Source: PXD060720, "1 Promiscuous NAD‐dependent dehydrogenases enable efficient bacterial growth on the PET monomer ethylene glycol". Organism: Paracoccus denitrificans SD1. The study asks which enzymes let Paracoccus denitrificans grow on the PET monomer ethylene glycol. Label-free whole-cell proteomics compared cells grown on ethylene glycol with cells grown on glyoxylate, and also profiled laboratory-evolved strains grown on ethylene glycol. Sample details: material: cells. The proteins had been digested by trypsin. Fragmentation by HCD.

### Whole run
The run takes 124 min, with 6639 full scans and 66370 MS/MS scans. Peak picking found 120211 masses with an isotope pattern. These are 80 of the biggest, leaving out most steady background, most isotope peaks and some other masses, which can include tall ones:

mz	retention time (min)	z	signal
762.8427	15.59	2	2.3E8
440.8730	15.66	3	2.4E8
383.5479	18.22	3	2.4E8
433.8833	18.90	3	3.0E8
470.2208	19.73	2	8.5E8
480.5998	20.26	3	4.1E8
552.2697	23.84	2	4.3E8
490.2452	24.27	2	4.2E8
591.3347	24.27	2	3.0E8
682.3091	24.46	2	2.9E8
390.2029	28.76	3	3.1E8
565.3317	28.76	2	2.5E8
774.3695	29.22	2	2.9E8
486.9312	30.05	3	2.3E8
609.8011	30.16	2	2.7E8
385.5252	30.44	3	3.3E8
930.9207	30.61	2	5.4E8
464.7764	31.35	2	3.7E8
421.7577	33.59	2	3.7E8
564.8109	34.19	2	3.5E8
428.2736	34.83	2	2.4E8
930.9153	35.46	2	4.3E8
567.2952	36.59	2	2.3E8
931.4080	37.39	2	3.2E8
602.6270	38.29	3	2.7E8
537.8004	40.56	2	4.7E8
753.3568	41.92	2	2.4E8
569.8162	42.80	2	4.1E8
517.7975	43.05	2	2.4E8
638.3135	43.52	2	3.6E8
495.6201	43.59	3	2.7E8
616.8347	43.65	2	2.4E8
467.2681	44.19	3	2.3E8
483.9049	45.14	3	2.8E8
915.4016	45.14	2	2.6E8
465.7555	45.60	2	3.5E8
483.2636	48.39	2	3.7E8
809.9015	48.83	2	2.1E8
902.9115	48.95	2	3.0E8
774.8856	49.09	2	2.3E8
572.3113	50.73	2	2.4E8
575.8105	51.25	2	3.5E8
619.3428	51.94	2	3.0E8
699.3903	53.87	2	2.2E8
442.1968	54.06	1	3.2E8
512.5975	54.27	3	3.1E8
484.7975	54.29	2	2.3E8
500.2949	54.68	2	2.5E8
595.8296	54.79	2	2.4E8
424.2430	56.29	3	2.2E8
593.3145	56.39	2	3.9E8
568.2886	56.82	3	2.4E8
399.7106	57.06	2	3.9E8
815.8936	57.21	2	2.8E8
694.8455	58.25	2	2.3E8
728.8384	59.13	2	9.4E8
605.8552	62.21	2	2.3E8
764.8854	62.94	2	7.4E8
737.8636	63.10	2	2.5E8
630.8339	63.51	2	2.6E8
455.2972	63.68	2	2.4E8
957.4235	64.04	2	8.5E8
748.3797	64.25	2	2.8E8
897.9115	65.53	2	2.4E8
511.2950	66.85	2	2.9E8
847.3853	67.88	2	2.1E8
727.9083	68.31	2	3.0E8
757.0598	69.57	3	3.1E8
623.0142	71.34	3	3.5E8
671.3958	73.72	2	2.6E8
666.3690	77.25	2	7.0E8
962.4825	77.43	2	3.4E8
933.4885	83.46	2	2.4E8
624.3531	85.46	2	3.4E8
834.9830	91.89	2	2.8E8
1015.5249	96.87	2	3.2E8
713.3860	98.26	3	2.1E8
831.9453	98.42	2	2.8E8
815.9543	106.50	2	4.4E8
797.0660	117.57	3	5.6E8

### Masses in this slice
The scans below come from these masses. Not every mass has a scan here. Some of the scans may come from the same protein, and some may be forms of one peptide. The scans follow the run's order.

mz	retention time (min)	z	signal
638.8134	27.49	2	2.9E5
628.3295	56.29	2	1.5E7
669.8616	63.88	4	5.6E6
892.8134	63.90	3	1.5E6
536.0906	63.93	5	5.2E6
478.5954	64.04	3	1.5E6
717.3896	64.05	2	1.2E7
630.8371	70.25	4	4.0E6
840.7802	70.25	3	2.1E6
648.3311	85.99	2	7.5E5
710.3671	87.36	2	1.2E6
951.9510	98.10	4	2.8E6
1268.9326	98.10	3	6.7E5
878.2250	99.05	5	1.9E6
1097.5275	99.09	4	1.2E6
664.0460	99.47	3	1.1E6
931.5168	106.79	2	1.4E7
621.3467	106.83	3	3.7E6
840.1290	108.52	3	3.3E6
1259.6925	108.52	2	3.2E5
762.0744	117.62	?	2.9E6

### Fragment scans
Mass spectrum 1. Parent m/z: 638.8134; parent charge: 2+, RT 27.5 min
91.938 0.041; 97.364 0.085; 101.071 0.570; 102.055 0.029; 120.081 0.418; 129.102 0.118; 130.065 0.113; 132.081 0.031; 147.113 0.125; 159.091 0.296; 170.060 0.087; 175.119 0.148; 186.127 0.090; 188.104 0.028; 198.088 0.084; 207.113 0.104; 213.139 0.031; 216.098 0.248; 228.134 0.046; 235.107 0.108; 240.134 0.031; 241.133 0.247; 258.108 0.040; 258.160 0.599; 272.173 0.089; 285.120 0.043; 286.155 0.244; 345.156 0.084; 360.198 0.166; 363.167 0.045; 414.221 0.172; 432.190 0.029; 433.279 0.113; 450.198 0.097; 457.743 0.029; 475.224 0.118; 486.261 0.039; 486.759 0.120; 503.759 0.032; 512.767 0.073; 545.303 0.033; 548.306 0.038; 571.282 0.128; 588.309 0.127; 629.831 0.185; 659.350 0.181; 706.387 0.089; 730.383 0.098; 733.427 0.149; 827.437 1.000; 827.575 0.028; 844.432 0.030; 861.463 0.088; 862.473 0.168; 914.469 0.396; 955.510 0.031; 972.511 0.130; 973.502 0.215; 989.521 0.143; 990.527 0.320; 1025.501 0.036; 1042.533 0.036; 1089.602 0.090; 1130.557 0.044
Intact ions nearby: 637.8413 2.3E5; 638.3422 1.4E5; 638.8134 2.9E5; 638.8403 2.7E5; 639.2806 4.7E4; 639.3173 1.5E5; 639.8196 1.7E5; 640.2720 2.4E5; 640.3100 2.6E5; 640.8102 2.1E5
Annotated peaks:
101.071 imm(Q)
120.081 imm(F)
175.119 y1
207.113 a2
235.107 b2
240.134 internal PAA
345.156 b3-H2O
360.198 y3
363.167 b3
414.221 y8^2
432.190 b4-H2O
450.198 b4
475.224 y4
512.767 y10-H2O^2
571.282 y5-NH3
588.309 y5
659.350 y6
730.383 y7
827.437 y8
914.469 y9
1025.501 y10-NH3
1042.533 y10
Possible peptides:
1. FSQSPAALDQGR [90%]
Source protein: NlpA lipoprotein (Pden_0036, A1AY09)
Likely also present: WVQEALDTGKK/2 at m/z 637.84, with y1 147.113, b2 286.155, y4 433.279, y5 548.306, y8 861.463, y9 989.521

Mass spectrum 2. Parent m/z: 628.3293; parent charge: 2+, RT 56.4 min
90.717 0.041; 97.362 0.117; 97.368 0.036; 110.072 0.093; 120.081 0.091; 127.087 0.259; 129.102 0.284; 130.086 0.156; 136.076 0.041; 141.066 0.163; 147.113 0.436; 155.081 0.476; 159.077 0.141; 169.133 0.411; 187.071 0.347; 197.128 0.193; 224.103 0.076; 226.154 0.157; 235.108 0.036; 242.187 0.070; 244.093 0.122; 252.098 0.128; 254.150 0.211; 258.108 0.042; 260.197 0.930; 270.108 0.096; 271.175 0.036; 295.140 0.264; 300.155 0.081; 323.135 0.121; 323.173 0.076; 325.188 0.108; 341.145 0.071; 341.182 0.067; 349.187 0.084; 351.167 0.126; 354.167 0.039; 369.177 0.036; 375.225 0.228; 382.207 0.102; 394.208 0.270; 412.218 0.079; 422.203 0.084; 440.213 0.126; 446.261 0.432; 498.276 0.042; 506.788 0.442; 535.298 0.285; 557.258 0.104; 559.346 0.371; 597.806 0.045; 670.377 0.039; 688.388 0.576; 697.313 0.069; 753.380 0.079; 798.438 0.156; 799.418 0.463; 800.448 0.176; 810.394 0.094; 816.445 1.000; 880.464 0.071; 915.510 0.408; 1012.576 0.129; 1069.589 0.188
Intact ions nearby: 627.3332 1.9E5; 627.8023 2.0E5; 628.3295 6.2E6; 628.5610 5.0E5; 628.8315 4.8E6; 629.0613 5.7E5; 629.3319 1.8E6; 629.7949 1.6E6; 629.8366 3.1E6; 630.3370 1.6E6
Annotated peaks:
127.087 internal GP-CO
129.102 y1-H2O
130.086 y1-NH3
147.113 y1
155.081 internal GP
159.077 a2
169.133 internal PV-CO
187.071 b2
197.128 internal PV
242.187 y2-H2O
244.093 b3
254.150 internal GPV
258.108 internal QE
260.197 y2
270.108 internal DGP
300.155 internal IAD
323.135 b4-H2O
325.188 internal PVQ
341.145 b4
369.177 internal DGPV
375.225 y3
382.207 internal GPVQ
412.218 a5
422.203 b5-H2O
440.213 b5
446.261 y4
498.276 y9-NH3^2
506.788 y9^2
535.298 y10^2
559.346 y5
670.377 y6-H2O
688.388 y6
697.313 b7
798.438 y7-H2O
799.418 y7-NH3
810.394 b8
816.445 y7
915.510 y8
1012.576 y9
1069.589 y10
Possible peptides:
1. ADGPVQEIADLK [99%]
Source protein: NlpA lipoprotein (Pden_0036, A1AY09)

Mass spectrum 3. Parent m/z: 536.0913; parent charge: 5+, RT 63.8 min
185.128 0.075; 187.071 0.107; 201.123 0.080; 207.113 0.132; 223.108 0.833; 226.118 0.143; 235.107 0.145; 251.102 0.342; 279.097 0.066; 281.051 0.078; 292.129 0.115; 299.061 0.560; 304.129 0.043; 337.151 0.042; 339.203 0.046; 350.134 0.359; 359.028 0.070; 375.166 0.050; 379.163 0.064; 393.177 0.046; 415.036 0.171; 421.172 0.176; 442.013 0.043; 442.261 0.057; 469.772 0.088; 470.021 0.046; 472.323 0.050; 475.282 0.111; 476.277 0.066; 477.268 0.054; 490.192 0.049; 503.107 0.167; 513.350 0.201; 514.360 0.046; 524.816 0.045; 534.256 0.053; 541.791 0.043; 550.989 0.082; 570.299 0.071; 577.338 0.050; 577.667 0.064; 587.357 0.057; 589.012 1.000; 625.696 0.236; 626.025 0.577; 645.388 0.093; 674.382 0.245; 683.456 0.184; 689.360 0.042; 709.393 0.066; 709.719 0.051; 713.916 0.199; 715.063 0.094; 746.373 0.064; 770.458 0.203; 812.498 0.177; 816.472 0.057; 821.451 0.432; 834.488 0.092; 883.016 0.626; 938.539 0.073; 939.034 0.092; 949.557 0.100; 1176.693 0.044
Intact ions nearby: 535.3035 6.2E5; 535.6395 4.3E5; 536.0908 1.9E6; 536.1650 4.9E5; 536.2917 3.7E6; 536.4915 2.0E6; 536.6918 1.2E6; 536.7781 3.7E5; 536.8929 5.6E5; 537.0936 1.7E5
Annotated peaks:
185.128 internal AI
187.071 b2
201.123 internal IS
207.113 internal YA-CO
223.108 internal SY-CO
226.118 internal QP
235.107 internal YA
251.102 internal SY
279.097 internal DY
292.129 internal YQ
339.203 internal PQL
350.134 b3
379.163 internal SYQ
393.177 a4
421.172 b4
475.282 y8^2
476.277 y12^3
513.350 y4
524.816 y9^2
534.256 b5
589.012 y15^3
645.388 y11^2
683.456 y6
713.916 y12^2
715.063 y18^3
770.458 y13^2
812.498 y7
834.488 y14^2
883.016 y15^2
938.539 y16-NH3^2
939.034 y16-NH3^2+i
949.557 y8
1176.693 y10
Possible peptides:
1. ADYAISYQPQLHLQVHEGLPLKR [99%]
Source protein: NlpA lipoprotein (Pden_0036, A1AY09)

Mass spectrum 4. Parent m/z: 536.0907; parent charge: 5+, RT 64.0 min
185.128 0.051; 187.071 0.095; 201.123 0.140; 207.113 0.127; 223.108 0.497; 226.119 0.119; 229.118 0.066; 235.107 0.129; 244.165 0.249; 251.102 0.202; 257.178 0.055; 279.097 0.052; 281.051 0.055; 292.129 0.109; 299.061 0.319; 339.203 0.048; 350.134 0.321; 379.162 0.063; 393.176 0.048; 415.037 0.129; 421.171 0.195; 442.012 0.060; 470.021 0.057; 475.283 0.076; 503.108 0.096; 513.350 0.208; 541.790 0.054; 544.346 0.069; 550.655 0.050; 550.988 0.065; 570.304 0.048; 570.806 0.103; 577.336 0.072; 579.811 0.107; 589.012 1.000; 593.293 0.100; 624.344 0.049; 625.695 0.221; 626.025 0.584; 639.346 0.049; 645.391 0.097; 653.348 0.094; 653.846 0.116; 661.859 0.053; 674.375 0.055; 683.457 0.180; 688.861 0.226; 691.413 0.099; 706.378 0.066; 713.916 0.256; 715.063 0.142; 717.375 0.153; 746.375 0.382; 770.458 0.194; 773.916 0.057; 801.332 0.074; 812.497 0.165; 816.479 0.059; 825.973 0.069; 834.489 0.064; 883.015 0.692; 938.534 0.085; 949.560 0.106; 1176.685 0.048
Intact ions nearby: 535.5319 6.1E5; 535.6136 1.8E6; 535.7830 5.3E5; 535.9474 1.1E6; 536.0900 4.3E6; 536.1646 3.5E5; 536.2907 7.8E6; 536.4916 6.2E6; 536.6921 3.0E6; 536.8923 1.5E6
Same precursor as scan 3 and at about the same time. Shared peaks include that scan's y10, y11^2, y12^2, y13^2, y14^2, y15^2, y15^3 and y18^3.
Annotated peaks:
185.128 internal AI
187.071 b2
201.123 internal IS
207.113 internal YA-CO
223.108 internal SY-CO
226.119 internal QP
235.107 internal YA
251.102 internal SY
257.178 y4^2
279.097 internal DY
292.129 internal YQ
339.203 internal PQL
350.134 b3
379.162 internal SYQ
393.176 a4
421.171 b4
475.283 y8^2
513.350 y4
589.012 y15^3
645.391 y11^2
683.457 y6
713.916 y12^2
715.063 y18^3
770.458 y13^2
812.497 y7
825.973 y14-NH3^2
834.489 y14^2
883.015 y15^2
938.534 y16-NH3^2
949.560 y8
1176.685 y10
Possible peptides:
1. ADYAISYQPQLHLQVHEGLPLKR [99%]
Source protein: NlpA lipoprotein (Pden_0036, A1AY09)

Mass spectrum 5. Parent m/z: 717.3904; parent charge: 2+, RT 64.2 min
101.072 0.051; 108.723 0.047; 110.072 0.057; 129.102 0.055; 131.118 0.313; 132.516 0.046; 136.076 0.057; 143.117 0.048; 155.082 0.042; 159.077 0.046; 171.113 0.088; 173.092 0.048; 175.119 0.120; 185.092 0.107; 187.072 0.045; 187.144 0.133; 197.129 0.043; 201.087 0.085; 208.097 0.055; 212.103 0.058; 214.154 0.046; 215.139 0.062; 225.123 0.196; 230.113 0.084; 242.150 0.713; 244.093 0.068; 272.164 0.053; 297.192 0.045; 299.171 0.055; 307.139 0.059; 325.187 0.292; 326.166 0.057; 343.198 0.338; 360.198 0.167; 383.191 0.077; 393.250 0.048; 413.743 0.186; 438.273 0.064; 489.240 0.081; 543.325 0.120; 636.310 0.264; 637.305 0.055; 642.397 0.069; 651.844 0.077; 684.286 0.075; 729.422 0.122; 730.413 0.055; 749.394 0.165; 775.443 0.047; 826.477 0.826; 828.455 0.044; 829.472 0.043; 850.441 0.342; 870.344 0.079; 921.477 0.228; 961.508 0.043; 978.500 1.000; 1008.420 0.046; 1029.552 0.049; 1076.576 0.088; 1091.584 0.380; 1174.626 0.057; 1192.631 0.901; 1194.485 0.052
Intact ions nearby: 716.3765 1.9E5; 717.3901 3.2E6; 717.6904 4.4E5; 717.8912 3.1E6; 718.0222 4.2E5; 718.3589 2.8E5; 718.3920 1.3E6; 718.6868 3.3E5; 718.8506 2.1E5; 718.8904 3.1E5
Annotated peaks:
101.072 imm(Q)
143.117 internal LG-CO
155.082 internal AT-H2O
159.077 internal EG-CO
171.113 internal LG
173.092 internal AT
175.119 y1
187.072 internal EG
187.144 internal TL-CO
197.129 internal TL-H2O
212.103 internal QT-H2O
214.154 a2
215.139 internal TL
225.123 b2-NH3
230.113 internal QT
242.150 b2
325.187 b3-H2O
343.198 b3
360.198 y3
438.273 b4-H2O
489.240 y4
636.310 y5
651.844 y12-H2O^2
749.394 y6
850.441 y7
921.477 y8
978.500 y9
1091.584 y10
1174.626 y11-H2O
1192.631 y11
Possible peptides:
1. LQTLGATIFEGQR [99%]
Source protein: UDP-N-acetylmuramate--L-alanine ligase (murC, A1BAL4)

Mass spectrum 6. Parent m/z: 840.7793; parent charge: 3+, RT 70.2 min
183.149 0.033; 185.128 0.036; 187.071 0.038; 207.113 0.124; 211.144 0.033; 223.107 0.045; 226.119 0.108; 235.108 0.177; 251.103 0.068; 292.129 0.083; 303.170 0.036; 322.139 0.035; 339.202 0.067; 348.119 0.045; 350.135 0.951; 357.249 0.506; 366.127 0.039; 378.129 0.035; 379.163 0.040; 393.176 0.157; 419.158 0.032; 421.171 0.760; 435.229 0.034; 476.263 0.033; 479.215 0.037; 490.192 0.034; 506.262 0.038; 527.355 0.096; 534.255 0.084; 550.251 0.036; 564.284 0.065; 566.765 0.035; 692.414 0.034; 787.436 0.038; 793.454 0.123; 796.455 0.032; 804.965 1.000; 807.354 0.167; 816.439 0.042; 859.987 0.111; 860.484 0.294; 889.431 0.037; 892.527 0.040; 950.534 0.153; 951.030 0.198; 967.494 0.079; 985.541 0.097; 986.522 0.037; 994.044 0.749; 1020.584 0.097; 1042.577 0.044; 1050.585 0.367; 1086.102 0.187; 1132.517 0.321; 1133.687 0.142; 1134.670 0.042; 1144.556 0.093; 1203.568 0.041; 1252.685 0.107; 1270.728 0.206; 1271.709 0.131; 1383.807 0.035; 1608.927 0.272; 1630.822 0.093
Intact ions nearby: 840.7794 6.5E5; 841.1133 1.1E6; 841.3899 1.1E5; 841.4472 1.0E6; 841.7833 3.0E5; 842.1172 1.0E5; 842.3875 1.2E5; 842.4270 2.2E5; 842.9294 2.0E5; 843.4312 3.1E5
Compared with scan 4, this peptide measures about 156.10 Da lighter. Recurring here: that scan's b2, b3 and b4. Shifted by that mass, divided by the ion's charge: scan 4's y4 to 357.249 (y3 here), y6 to 527.355 (y5 here), y8 to 793.454 (y7 here), y10 to 1020.584 (y9 here), y13^2 to 692.414 (y12^2 here).
Annotated peaks:
183.149 internal LP-CO
185.128 internal AI
187.071 b2
207.113 internal YA-CO
211.144 internal LP
223.107 internal SY-CO
226.119 internal QP
235.108 internal YA
251.103 internal SY
292.129 internal YQ
322.139 a3
339.202 internal PQL
350.135 b3
357.249 y3
379.163 internal SYQ
393.176 a4
421.171 b4
476.263 internal PQLH
506.262 a5
527.355 y5
534.255 b5
692.414 y12^2
793.454 y7
796.455 y14-NH3^2
804.965 y14^2
859.987 y15-H2O^2
860.484 y15-NH3^2
892.527 y8
950.534 y16^2
951.030 y16^2+i
994.044 y17^2
1020.584 y9
1050.585 y18^2
1086.102 y19^2
1270.728 y11
1383.807 y12
1608.927 y14
Possible peptides:
1. ADYAISYQPQLHLQVHEGLPLK [99%]
Source protein: NlpA lipoprotein (Pden_0036, A1AY09)

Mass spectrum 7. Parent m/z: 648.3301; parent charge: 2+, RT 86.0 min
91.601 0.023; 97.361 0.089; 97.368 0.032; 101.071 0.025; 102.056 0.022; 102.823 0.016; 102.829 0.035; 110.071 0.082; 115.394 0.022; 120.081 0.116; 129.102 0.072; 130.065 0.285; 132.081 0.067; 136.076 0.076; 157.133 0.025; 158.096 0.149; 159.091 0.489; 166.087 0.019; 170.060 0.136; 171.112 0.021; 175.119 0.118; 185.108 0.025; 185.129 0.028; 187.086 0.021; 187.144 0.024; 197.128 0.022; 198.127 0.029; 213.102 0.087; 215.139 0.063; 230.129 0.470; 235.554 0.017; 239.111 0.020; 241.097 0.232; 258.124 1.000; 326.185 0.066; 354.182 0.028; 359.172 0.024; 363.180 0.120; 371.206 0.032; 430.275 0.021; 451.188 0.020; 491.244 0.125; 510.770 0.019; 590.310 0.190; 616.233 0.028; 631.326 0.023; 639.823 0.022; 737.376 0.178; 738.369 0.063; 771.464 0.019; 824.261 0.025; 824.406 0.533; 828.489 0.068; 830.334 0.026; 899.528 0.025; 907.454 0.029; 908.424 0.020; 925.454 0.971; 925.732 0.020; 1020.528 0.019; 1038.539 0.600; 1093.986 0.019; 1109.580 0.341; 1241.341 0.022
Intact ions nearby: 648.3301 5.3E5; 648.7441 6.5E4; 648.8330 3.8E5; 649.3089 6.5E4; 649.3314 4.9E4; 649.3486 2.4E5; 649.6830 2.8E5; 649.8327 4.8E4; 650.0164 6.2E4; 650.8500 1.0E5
Annotated peaks:
101.071 imm(Q)
120.081 imm(F)
157.133 internal AI-CO
159.091 imm(W)
175.119 y1
185.129 internal AI
187.144 internal IT-CO
197.128 internal IT-H2O
215.139 internal IT
230.129 a2
258.124 b2
363.180 y3
371.206 b3
491.244 y4
510.770 y9-H2O^2
590.310 y5
639.823 precursor-NH3^2
737.376 y6
824.406 y7
907.454 y8-H2O
908.424 y8-NH3
925.454 y8
1020.528 y9-H2O
1038.539 y9
1109.580 y10
Possible peptides:
1. WAITSFVQGMR [99%]
Source protein: Short-chain dehydrogenase/reductase SDR (Pden_2157, A1B405)

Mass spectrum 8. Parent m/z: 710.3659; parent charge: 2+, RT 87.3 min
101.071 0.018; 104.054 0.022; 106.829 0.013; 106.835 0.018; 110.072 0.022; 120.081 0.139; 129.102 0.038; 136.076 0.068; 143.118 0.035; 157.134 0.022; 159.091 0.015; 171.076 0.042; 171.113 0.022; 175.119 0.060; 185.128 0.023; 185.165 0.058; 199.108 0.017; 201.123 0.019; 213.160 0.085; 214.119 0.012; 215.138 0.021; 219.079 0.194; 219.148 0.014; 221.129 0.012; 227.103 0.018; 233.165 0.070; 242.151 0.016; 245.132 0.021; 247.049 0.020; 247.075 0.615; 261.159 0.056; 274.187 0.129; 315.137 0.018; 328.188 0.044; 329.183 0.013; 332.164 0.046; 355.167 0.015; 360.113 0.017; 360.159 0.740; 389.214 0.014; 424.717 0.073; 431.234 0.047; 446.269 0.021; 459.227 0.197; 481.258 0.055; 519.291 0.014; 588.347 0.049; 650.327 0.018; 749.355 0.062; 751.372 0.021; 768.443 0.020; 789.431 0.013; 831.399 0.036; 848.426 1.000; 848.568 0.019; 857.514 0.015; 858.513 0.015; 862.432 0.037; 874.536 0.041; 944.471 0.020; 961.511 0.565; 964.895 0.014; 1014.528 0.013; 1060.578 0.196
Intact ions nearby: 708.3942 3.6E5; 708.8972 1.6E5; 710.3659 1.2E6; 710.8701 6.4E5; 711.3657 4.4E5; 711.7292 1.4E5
Annotated peaks:
104.054 imm(M)
120.081 imm(F)
171.113 internal PT-CO
185.165 internal LV-CO
199.108 internal PT
213.160 internal LV
219.079 a2
245.132 internal ML
247.075 b2
274.187 y2
332.164 a3
360.159 b3
389.214 y3
424.717 y7^2
431.234 a4
459.227 b4
481.258 y8^2
650.327 y5
751.372 y6
831.399 y7-NH3
848.426 y7
961.511 y8
1060.578 y9
Possible peptides:
1. DMLVLPTNFDRV [99%]
Source protein: Short-chain dehydrogenase/reductase SDR (Pden_2157, A1B405)

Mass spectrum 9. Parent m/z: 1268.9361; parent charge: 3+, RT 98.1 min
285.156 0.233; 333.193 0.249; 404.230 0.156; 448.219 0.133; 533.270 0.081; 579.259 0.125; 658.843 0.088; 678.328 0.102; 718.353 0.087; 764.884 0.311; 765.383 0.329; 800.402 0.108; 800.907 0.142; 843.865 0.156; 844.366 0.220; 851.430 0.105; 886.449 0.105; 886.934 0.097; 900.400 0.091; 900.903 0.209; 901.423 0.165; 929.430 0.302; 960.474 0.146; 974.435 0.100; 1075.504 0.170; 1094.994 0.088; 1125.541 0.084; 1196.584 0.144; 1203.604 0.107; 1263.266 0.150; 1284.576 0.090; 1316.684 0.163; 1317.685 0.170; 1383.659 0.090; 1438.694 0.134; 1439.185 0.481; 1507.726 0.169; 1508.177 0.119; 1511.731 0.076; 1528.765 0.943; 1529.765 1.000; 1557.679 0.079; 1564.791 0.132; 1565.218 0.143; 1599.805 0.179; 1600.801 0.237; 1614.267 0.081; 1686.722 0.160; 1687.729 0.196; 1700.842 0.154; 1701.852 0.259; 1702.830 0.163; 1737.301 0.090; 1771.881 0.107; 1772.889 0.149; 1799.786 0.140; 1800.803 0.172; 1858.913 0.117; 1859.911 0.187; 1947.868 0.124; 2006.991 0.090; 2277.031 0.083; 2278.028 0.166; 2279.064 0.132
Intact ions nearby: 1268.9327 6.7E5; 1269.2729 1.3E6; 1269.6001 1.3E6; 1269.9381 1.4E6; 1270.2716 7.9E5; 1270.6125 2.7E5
Annotated peaks:
285.156 b3
333.193 y2
404.230 y3
448.219 b4
533.270 y4
579.259 b5
658.843 y11^2
678.328 b6
718.353 y6
764.884 y13^2
765.383 y13^2+i
800.402 y14^2
800.907 y14^2+i
843.865 b14^2
844.366 b14^2+i
886.449 y16^2
900.400 b15^2
929.430 b8
960.474 y8
1075.504 y9
1094.994 b19-NH3^2
1203.604 y10
1263.266 precursor-NH3^3
1284.576 b11
1316.684 y11
1317.685 y11+i
1438.694 y25^2
1511.731 y13-NH3
1528.765 y13
1529.765 y13+i
1557.679 b13
1599.805 y14
1600.801 y14+i
1686.722 b14
1687.729 b14+i
1700.842 y15
1701.852 y15+i
1771.881 y16
1772.889 y16+i
1799.786 b15
1800.803 b15+i
1858.913 y17
1859.911 y17+i
2277.031 b20
2278.028 b20+i
Possible peptides:
1. GVQYMVNHPEESWELFSATAPDLKDELNAEAWK [99%]
Source protein: NlpA lipoprotein (Pden_0036, A1AY09)

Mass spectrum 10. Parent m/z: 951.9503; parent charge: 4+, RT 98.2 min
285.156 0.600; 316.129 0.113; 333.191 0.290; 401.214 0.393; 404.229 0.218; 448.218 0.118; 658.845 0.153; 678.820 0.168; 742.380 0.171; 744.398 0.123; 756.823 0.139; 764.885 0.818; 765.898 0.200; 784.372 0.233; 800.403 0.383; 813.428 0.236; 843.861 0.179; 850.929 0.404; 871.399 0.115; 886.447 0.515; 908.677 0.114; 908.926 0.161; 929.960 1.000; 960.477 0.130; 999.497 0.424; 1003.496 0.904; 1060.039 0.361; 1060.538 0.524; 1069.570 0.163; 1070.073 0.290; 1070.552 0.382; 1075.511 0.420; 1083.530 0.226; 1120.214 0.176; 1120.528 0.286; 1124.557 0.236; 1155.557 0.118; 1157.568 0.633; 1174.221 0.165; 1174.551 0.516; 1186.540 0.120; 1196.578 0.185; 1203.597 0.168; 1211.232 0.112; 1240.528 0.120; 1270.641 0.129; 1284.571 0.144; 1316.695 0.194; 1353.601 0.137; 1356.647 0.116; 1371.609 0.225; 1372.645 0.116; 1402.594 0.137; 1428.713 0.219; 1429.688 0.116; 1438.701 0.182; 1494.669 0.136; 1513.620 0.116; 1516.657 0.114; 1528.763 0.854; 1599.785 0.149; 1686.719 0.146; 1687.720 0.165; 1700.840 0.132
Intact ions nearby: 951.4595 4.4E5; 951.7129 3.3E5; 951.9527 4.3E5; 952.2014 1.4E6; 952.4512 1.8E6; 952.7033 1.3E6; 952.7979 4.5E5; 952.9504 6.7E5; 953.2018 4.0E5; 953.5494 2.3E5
Same neutral mass as scan 9, at another charge and at about the same time. The peaks in common include that scan's y10, y11, y11^2, y13, y13^2, y14^2, y15 and y16^2.
Annotated peaks:
285.156 b3
316.129 internal WE
333.191 y2
404.229 y3
448.218 b4
658.845 y11^2
764.885 y13^2
800.403 y14^2
813.428 y7-H2O
843.861 b14^2
850.929 y15^2
886.447 y16^2
929.960 y17^2
960.477 y8
1003.496 y18^2
1060.039 y19^2
1060.538 y19^2+i
1075.511 y9
1124.557 y20^2
1174.221 y30^3
1174.551 y30^3+i
1203.597 y10
1284.571 b11
1316.695 y11
1353.601 b12-H2O
1356.647 b24-H2O^2
1371.609 b12
1429.688 y25-H2O^2
1528.763 y13
1686.719 b14
1687.720 b14+i
1700.840 y15
Possible peptides:
1. GVQYMVNHPEESWELFSATAPDLKDELNAEAWK [99%]
Source protein: NlpA lipoprotein (Pden_0036, A1AY09)

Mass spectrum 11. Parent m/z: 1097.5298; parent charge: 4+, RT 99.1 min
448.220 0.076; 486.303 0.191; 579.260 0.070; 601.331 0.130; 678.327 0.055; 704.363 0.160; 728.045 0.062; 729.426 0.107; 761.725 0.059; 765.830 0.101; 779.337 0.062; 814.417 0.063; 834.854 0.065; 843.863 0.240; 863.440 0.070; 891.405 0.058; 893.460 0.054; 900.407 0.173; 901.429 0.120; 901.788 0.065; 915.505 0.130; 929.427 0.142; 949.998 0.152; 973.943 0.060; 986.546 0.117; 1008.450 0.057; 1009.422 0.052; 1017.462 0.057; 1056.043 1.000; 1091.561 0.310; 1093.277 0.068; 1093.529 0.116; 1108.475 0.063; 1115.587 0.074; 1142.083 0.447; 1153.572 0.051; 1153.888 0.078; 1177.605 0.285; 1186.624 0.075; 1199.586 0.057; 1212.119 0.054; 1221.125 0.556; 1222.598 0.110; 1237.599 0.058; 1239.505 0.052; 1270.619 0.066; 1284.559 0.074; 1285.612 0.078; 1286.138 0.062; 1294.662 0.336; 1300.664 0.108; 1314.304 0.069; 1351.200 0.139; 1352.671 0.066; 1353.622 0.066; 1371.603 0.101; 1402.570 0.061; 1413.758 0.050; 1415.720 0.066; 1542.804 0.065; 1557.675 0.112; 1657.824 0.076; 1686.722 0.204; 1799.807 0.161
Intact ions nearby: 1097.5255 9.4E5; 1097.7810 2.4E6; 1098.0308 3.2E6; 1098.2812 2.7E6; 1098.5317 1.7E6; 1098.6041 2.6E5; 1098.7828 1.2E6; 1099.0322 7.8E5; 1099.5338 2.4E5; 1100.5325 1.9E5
Compared with scan 9, this peptide measures about 582.30 Da heavier. Shared peaks include that scan's b6, b8, b11, b13, b14, b14^2, b15 and b15^2. Shifted by that mass: that scan's y2 to 915.505 (y7 here), y3 to 986.546 (y8 here), y4 to 1115.587 (y9 here), y6 to 1300.664 (y11 here), y8 to 1542.804 (y13 here).
Annotated peaks:
448.220 b4
486.303 y4
579.260 b5
601.331 y5
678.327 b6
704.363 y18^3
728.045 y19^3
729.426 y6
761.725 y20^3
779.337 b13^2
814.417 y22^3
834.854 b14-H2O^2
843.863 b14^2
863.440 y23^3
891.405 b15-H2O^2
893.460 y15^2
900.407 b15^2
915.505 y7
929.427 b8
949.998 y16^2
973.943 b16^2
986.546 y8
1008.450 b17-H2O^2
1017.462 b17^2
1056.043 y18^2
1091.561 y19^2
1093.277 precursor-NH3^4
1093.529 precursor-NH3^4+i
1115.587 y9
1142.083 y20^2
1153.572 y30^3
1177.605 y21^2
1186.624 y10
1212.119 y22-H2O^2
1221.125 y22^2
1284.559 b11
1286.138 y23-NH3^2
1294.662 y23^2
1300.664 y11
1351.200 y24^2
1371.603 b12
1413.758 y12
1415.720 y25^2
1542.804 y13
1557.675 b13
1657.824 y14
1686.722 b14
1799.807 b15
Possible peptides:
1. GVQYMVNHPEESWELFSATAPDLKDELNAEAWKDTLPR [99%]
Source protein: NlpA lipoprotein (Pden_0036, A1AY09)

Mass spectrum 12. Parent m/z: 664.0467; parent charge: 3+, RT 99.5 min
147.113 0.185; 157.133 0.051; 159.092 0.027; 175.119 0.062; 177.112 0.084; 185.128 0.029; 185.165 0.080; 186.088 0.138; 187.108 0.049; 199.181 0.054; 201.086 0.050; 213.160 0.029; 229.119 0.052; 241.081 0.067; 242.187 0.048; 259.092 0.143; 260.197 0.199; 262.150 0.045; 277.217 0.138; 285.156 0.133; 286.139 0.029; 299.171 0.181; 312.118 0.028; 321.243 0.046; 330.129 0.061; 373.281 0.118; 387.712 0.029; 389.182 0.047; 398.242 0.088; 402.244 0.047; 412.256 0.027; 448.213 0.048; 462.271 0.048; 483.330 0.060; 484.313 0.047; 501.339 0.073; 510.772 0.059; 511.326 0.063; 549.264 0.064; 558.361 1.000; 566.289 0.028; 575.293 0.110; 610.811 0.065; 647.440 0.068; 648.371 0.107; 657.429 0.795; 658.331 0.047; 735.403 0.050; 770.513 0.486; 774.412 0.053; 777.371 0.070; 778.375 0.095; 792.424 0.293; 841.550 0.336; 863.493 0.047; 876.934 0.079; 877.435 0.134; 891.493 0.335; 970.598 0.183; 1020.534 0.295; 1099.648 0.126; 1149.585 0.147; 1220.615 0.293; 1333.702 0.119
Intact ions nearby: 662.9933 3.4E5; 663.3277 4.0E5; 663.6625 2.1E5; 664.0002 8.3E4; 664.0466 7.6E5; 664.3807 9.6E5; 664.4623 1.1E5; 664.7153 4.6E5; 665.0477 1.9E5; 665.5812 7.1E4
Annotated peaks:
147.113 y1
157.133 internal AL-CO
185.128 internal AL
185.165 internal LV-CO
186.088 internal GQ
187.108 internal SV
201.086 internal EA
213.160 internal LV
229.119 internal VE
241.081 internal EE-H2O
242.187 b2
259.092 internal EE
260.197 y2
285.156 internal VGQ
286.139 internal GVE
299.171 internal GQI
312.118 internal EEA-H2O
330.129 internal EEA
373.281 y3
387.712 b8-H2O^2
398.242 internal LVGQ
412.256 internal GQIL
462.271 b4
483.330 y4-H2O
484.313 y4-NH3
501.339 y4
510.772 b10^2
558.361 y5
566.289 b11-H2O^2
575.293 b11^2
610.811 b12^2
648.371 b6
657.429 y6
735.403 b7
770.513 y7
774.412 b8-H2O
792.424 b8
841.550 y8
863.493 a9
891.493 b9
970.598 y9
1020.534 b10
1149.585 b11
1220.615 b12
1333.702 b13
Possible peptides:
1. KIGYSVSGVEEALVGQILK [99%]
Source protein: NlpA lipoprotein (Pden_0036, A1AY09)

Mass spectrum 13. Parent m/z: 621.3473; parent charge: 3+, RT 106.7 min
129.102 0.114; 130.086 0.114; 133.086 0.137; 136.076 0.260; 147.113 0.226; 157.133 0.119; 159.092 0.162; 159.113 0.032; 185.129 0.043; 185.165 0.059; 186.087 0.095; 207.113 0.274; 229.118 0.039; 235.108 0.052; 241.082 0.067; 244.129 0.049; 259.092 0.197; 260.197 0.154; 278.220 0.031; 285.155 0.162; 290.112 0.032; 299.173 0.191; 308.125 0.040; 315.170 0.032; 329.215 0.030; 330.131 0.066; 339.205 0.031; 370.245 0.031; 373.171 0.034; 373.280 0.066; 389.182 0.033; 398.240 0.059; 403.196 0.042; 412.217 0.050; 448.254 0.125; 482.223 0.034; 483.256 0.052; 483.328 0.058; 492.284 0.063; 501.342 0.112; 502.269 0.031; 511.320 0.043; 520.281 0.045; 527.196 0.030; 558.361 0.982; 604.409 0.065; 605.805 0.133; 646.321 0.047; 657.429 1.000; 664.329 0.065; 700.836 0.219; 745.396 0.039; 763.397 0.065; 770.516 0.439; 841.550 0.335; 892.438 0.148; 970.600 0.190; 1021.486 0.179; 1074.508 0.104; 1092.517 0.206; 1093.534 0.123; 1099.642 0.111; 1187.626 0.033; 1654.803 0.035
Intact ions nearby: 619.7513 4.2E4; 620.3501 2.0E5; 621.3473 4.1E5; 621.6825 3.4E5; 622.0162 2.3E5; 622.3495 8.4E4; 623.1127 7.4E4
Against scan 12, this peptide measures about 128.10 Da lighter. The peaks in common include that scan's y2, y3, y4, y5, y6, y7, y8 and y9. Moved by the same mass: scan 12's b6 to 520.281 (b5 here), b8 to 664.329 (b7 here), b9 to 763.397 (b8 here), b10 to 892.438 (b9 here), b11 to 1021.486 (b10 here).
Annotated peaks:
129.102 y1-H2O
130.086 y1-NH3
136.076 imm(Y)
147.113 y1
157.133 internal AL-CO
185.129 internal AL
186.087 internal GQ
229.118 internal VE
241.082 internal EE-H2O
244.129 internal VSG
259.092 internal EE
260.197 y2
285.155 internal VGQ
290.112 internal GYS-H2O
299.173 internal GQI
308.125 internal GYS
329.215 y6^2
330.131 internal EEA
373.171 internal SGVE
373.280 y3
398.240 internal LVGQ
403.196 b4-H2O
483.328 y4-H2O
492.284 a5
501.342 y4
502.269 b5-H2O
520.281 b5
558.361 y5
646.321 b7-H2O
657.429 y6
664.329 b7
745.396 b8-H2O
763.397 b8
770.516 y7
841.550 y8
892.438 b9
970.600 y9
1021.486 b10
1074.508 b11-H2O
1092.517 b11
1099.642 y10
Possible peptides:
1. IGYSVSGVEEALVGQILK [99%]
Source protein: NlpA lipoprotein (Pden_0036, A1AY09)

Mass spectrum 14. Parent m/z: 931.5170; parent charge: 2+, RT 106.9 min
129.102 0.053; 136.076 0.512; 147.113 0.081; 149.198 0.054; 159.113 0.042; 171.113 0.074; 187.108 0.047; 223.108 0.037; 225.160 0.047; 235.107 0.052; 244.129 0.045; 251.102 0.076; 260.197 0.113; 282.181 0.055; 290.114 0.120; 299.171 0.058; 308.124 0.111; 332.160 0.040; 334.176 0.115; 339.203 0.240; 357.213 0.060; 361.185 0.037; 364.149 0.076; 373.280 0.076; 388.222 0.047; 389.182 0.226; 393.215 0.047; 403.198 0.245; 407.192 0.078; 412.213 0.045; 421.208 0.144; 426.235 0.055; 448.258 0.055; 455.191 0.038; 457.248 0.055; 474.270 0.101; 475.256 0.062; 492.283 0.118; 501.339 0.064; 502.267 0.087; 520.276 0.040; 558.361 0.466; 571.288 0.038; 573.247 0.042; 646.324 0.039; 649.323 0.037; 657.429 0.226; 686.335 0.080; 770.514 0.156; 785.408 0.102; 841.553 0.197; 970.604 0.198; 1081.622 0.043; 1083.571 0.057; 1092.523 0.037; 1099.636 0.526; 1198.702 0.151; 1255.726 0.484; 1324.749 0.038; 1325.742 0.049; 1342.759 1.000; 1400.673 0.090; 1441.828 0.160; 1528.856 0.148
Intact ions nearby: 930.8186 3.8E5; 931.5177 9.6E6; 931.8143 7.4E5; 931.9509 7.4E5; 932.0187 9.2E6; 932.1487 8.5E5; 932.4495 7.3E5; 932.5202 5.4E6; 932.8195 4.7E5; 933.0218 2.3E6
Same neutral mass as scan 13, at another charge and at about the same time. The peaks in common include that scan's y2, y3, y4, y5, y6, y7, y8 and y10.
Annotated peaks:
129.102 y1-H2O
136.076 imm(Y)
147.113 y1
159.113 internal SV-CO
171.113 b2
187.108 internal SV
223.108 internal YS-CO
244.129 internal VSG
251.102 internal YS
260.197 y2
290.114 internal GYS-H2O
299.171 internal GQI
308.124 internal GYS
334.176 b3
373.280 y3
393.215 a4
403.198 b4-H2O
407.192 internal GYSV
421.208 b4
492.283 a5
501.339 y4
502.267 b5-H2O
520.276 b5
558.361 y5
646.324 b7-H2O
657.429 y6
770.514 y7
841.553 y8
1081.622 y10-H2O
1092.523 b11
1099.636 y10
1198.702 y11
1255.726 y12
1324.749 y13-H2O
1325.742 y13-NH3
1342.759 y13
1441.828 y14
1528.856 y15
Possible peptides:
1. IGYSVSGVEEALVGQILK [99%]
Source protein: NlpA lipoprotein (Pden_0036, A1AY09)

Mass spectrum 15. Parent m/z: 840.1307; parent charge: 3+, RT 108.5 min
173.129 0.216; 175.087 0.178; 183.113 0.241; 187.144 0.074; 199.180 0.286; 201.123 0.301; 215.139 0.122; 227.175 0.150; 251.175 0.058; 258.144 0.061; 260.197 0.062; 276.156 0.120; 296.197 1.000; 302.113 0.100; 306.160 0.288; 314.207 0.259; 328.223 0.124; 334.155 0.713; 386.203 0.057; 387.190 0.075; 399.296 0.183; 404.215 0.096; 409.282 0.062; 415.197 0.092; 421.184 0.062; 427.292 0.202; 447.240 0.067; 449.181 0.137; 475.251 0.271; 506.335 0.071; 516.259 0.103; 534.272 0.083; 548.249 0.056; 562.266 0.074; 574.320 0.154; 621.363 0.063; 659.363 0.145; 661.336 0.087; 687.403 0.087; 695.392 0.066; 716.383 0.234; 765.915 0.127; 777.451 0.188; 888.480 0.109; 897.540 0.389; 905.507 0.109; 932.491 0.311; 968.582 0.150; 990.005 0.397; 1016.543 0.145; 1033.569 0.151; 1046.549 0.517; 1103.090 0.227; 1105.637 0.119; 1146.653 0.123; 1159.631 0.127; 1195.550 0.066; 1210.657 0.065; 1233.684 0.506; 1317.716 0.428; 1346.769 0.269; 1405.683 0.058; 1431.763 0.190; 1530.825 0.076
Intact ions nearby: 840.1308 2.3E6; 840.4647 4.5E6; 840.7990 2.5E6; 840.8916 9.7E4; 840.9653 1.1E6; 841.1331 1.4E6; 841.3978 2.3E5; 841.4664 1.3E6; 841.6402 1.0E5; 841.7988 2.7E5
Annotated peaks:
173.129 a2
183.113 b2-H2O
187.144 internal TL-CO
199.180 internal LI-CO
201.123 b2
215.139 internal TL
227.175 internal LI
258.144 y2-H2O
276.156 y2
296.197 b3-H2O
302.113 internal DW
314.207 b3
328.223 internal TLI
386.203 y3-H2O
387.190 y3-NH3
399.296 a4
404.215 y3
409.282 b4-H2O
415.197 internal LDW
421.184 internal PDHA
427.292 b4
449.181 internal DWF
475.251 y4
548.249 internal DWFV
562.266 internal LDWF
574.320 y5
659.363 y12^2
687.403 y6
716.383 y13^2
765.915 y14^2
897.540 y8
932.491 y16^2
968.582 y9
990.005 y17^2
1046.549 y18^2
1103.090 y19^2
1105.637 y10
1159.631 y20^2
1317.716 y12
1431.763 y13
1530.825 y14
Possible peptides:
1. VTLILDWFVNPDHAPIIVAQEK [99%]
Source protein: NlpA lipoprotein (Pden_0036, A1AY09)
Likely also present: FWISLQQGVDFVLK/2 at m/z 840.46, with y2 260.197, b2 334.155, b3 447.240, y4 506.335, b4 534.272, y5 621.363, y7 777.451, y8 905.507, y9 1033.569, y10 1146.653, y11 1233.684, y12 1346.769

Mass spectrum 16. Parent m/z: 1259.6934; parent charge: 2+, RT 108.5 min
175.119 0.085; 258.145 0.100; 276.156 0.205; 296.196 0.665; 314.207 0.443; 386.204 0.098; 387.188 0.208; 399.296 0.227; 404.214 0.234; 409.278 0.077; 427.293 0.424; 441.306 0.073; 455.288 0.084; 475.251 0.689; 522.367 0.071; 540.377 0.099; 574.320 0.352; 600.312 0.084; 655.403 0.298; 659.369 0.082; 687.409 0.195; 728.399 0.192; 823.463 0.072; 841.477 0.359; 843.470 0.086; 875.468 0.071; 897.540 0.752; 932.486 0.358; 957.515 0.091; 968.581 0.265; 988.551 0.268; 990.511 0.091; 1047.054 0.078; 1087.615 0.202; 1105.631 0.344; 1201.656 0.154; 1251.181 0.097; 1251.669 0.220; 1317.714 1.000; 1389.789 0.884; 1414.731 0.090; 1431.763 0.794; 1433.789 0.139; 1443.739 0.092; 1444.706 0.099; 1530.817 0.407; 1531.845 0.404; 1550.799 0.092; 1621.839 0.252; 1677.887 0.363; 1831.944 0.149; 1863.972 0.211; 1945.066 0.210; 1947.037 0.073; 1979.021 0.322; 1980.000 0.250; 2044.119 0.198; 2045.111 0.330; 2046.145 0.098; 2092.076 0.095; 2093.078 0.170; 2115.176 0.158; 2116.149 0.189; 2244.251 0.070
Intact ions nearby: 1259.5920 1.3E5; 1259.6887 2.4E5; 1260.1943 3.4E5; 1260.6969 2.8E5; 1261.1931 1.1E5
Same neutral mass as scan 15, at another charge and at about the same time. Recurring here: scan 15's y8, y9, y10, y12, y12^2, y13, y14 and y16^2.
Annotated peaks:
258.145 y2-H2O
276.156 y2
296.196 b3-H2O
314.207 b3
386.204 y3-H2O
387.188 y3-NH3
399.296 a4
404.214 y3
409.278 b4-H2O
427.293 b4
441.306 internal TLIL
455.288 internal LILD
475.251 y4
522.367 b5-H2O
540.377 b5
574.320 y5
655.403 b6
659.369 y12^2
687.409 y6
823.463 b7-H2O
841.477 b7
897.540 y8
932.486 y16^2
968.581 y9
988.551 b8
1087.615 b9
1105.631 y10
1201.656 b10
1251.181 precursor-NH3^2
1317.714 y12
1414.731 y13-NH3
1431.763 y13
1530.817 y14
1550.799 b13
1621.839 b14
1677.887 y15
1831.944 b16
1863.972 y16
1945.066 b17
1979.021 y17
2044.119 b18
2045.111 b18+i
2092.076 y18
2093.078 y18+i
2115.176 b19
Possible peptides:
1. VTLILDWFVNPDHAPIIVAQEK [99%]
Source protein: NlpA lipoprotein (Pden_0036, A1AY09)

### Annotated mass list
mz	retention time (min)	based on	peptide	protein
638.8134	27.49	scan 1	FSQSPAALDQGR	NlpA lipoprotein (A1AY09)
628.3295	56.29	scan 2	ADGPVQEIADLK	NlpA lipoprotein (A1AY09)
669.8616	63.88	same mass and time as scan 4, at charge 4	ADYAISYQPQLHLQVHEGLPLKR	NlpA lipoprotein (A1AY09)
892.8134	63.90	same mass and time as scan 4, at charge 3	ADYAISYQPQLHLQVHEGLPLKR	NlpA lipoprotein (A1AY09)
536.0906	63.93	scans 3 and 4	ADYAISYQPQLHLQVHEGLPLKR	NlpA lipoprotein (A1AY09)
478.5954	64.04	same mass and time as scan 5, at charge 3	LQTLGATIFEGQR	murC
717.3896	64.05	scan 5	LQTLGATIFEGQR	murC
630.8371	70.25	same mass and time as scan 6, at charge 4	ADYAISYQPQLHLQVHEGLPLK	NlpA lipoprotein (A1AY09)
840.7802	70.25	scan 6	ADYAISYQPQLHLQVHEGLPLK	NlpA lipoprotein (A1AY09)
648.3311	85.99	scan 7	WAITSFVQGMR	Short-chain dehydrogenase/reductase SDR (A1B405)
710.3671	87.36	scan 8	DMLVLPTNFDRV	Short-chain dehydrogenase/reductase SDR (A1B405)
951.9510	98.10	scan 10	GVQYMVNHPEESWELFSATAPDLKDELNAEAWK	NlpA lipoprotein (A1AY09)
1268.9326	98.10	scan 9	GVQYMVNHPEESWELFSATAPDLKDELNAEAWK	NlpA lipoprotein (A1AY09)
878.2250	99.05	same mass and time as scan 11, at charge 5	GVQYMVNHPEESWELFSATAPDLKDELNAEAWKDTLPR	NlpA lipoprotein (A1AY09)
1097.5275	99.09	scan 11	GVQYMVNHPEESWELFSATAPDLKDELNAEAWKDTLPR	NlpA lipoprotein (A1AY09)
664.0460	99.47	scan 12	KIGYSVSGVEEALVGQILK	NlpA lipoprotein (A1AY09)
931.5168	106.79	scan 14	IGYSVSGVEEALVGQILK	NlpA lipoprotein (A1AY09)
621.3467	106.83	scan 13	IGYSVSGVEEALVGQILK	NlpA lipoprotein (A1AY09)
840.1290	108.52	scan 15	VTLILDWFVNPDHAPIIVAQEK	NlpA lipoprotein (A1AY09)
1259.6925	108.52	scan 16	VTLILDWFVNPDHAPIIVAQEK	NlpA lipoprotein (A1AY09)
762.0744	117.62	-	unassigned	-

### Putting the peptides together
- Scans 1, 2, 3, 4, 6, 9, 10, 11, 12, 13, 14, 15 and 16: 9 peptides of NlpA lipoprotein (Pden_0036, A1AY09). These scans cover residues 23-44, 74-96, 112-123, 126-144 and 233-282 of its 323 residues.
- Scans 7 and 8: 2 peptides of Short-chain dehydrogenase/reductase SDR (Pden_2157, A1B405). These scans cover residues 158-168 and 232-243 of its 243 residues.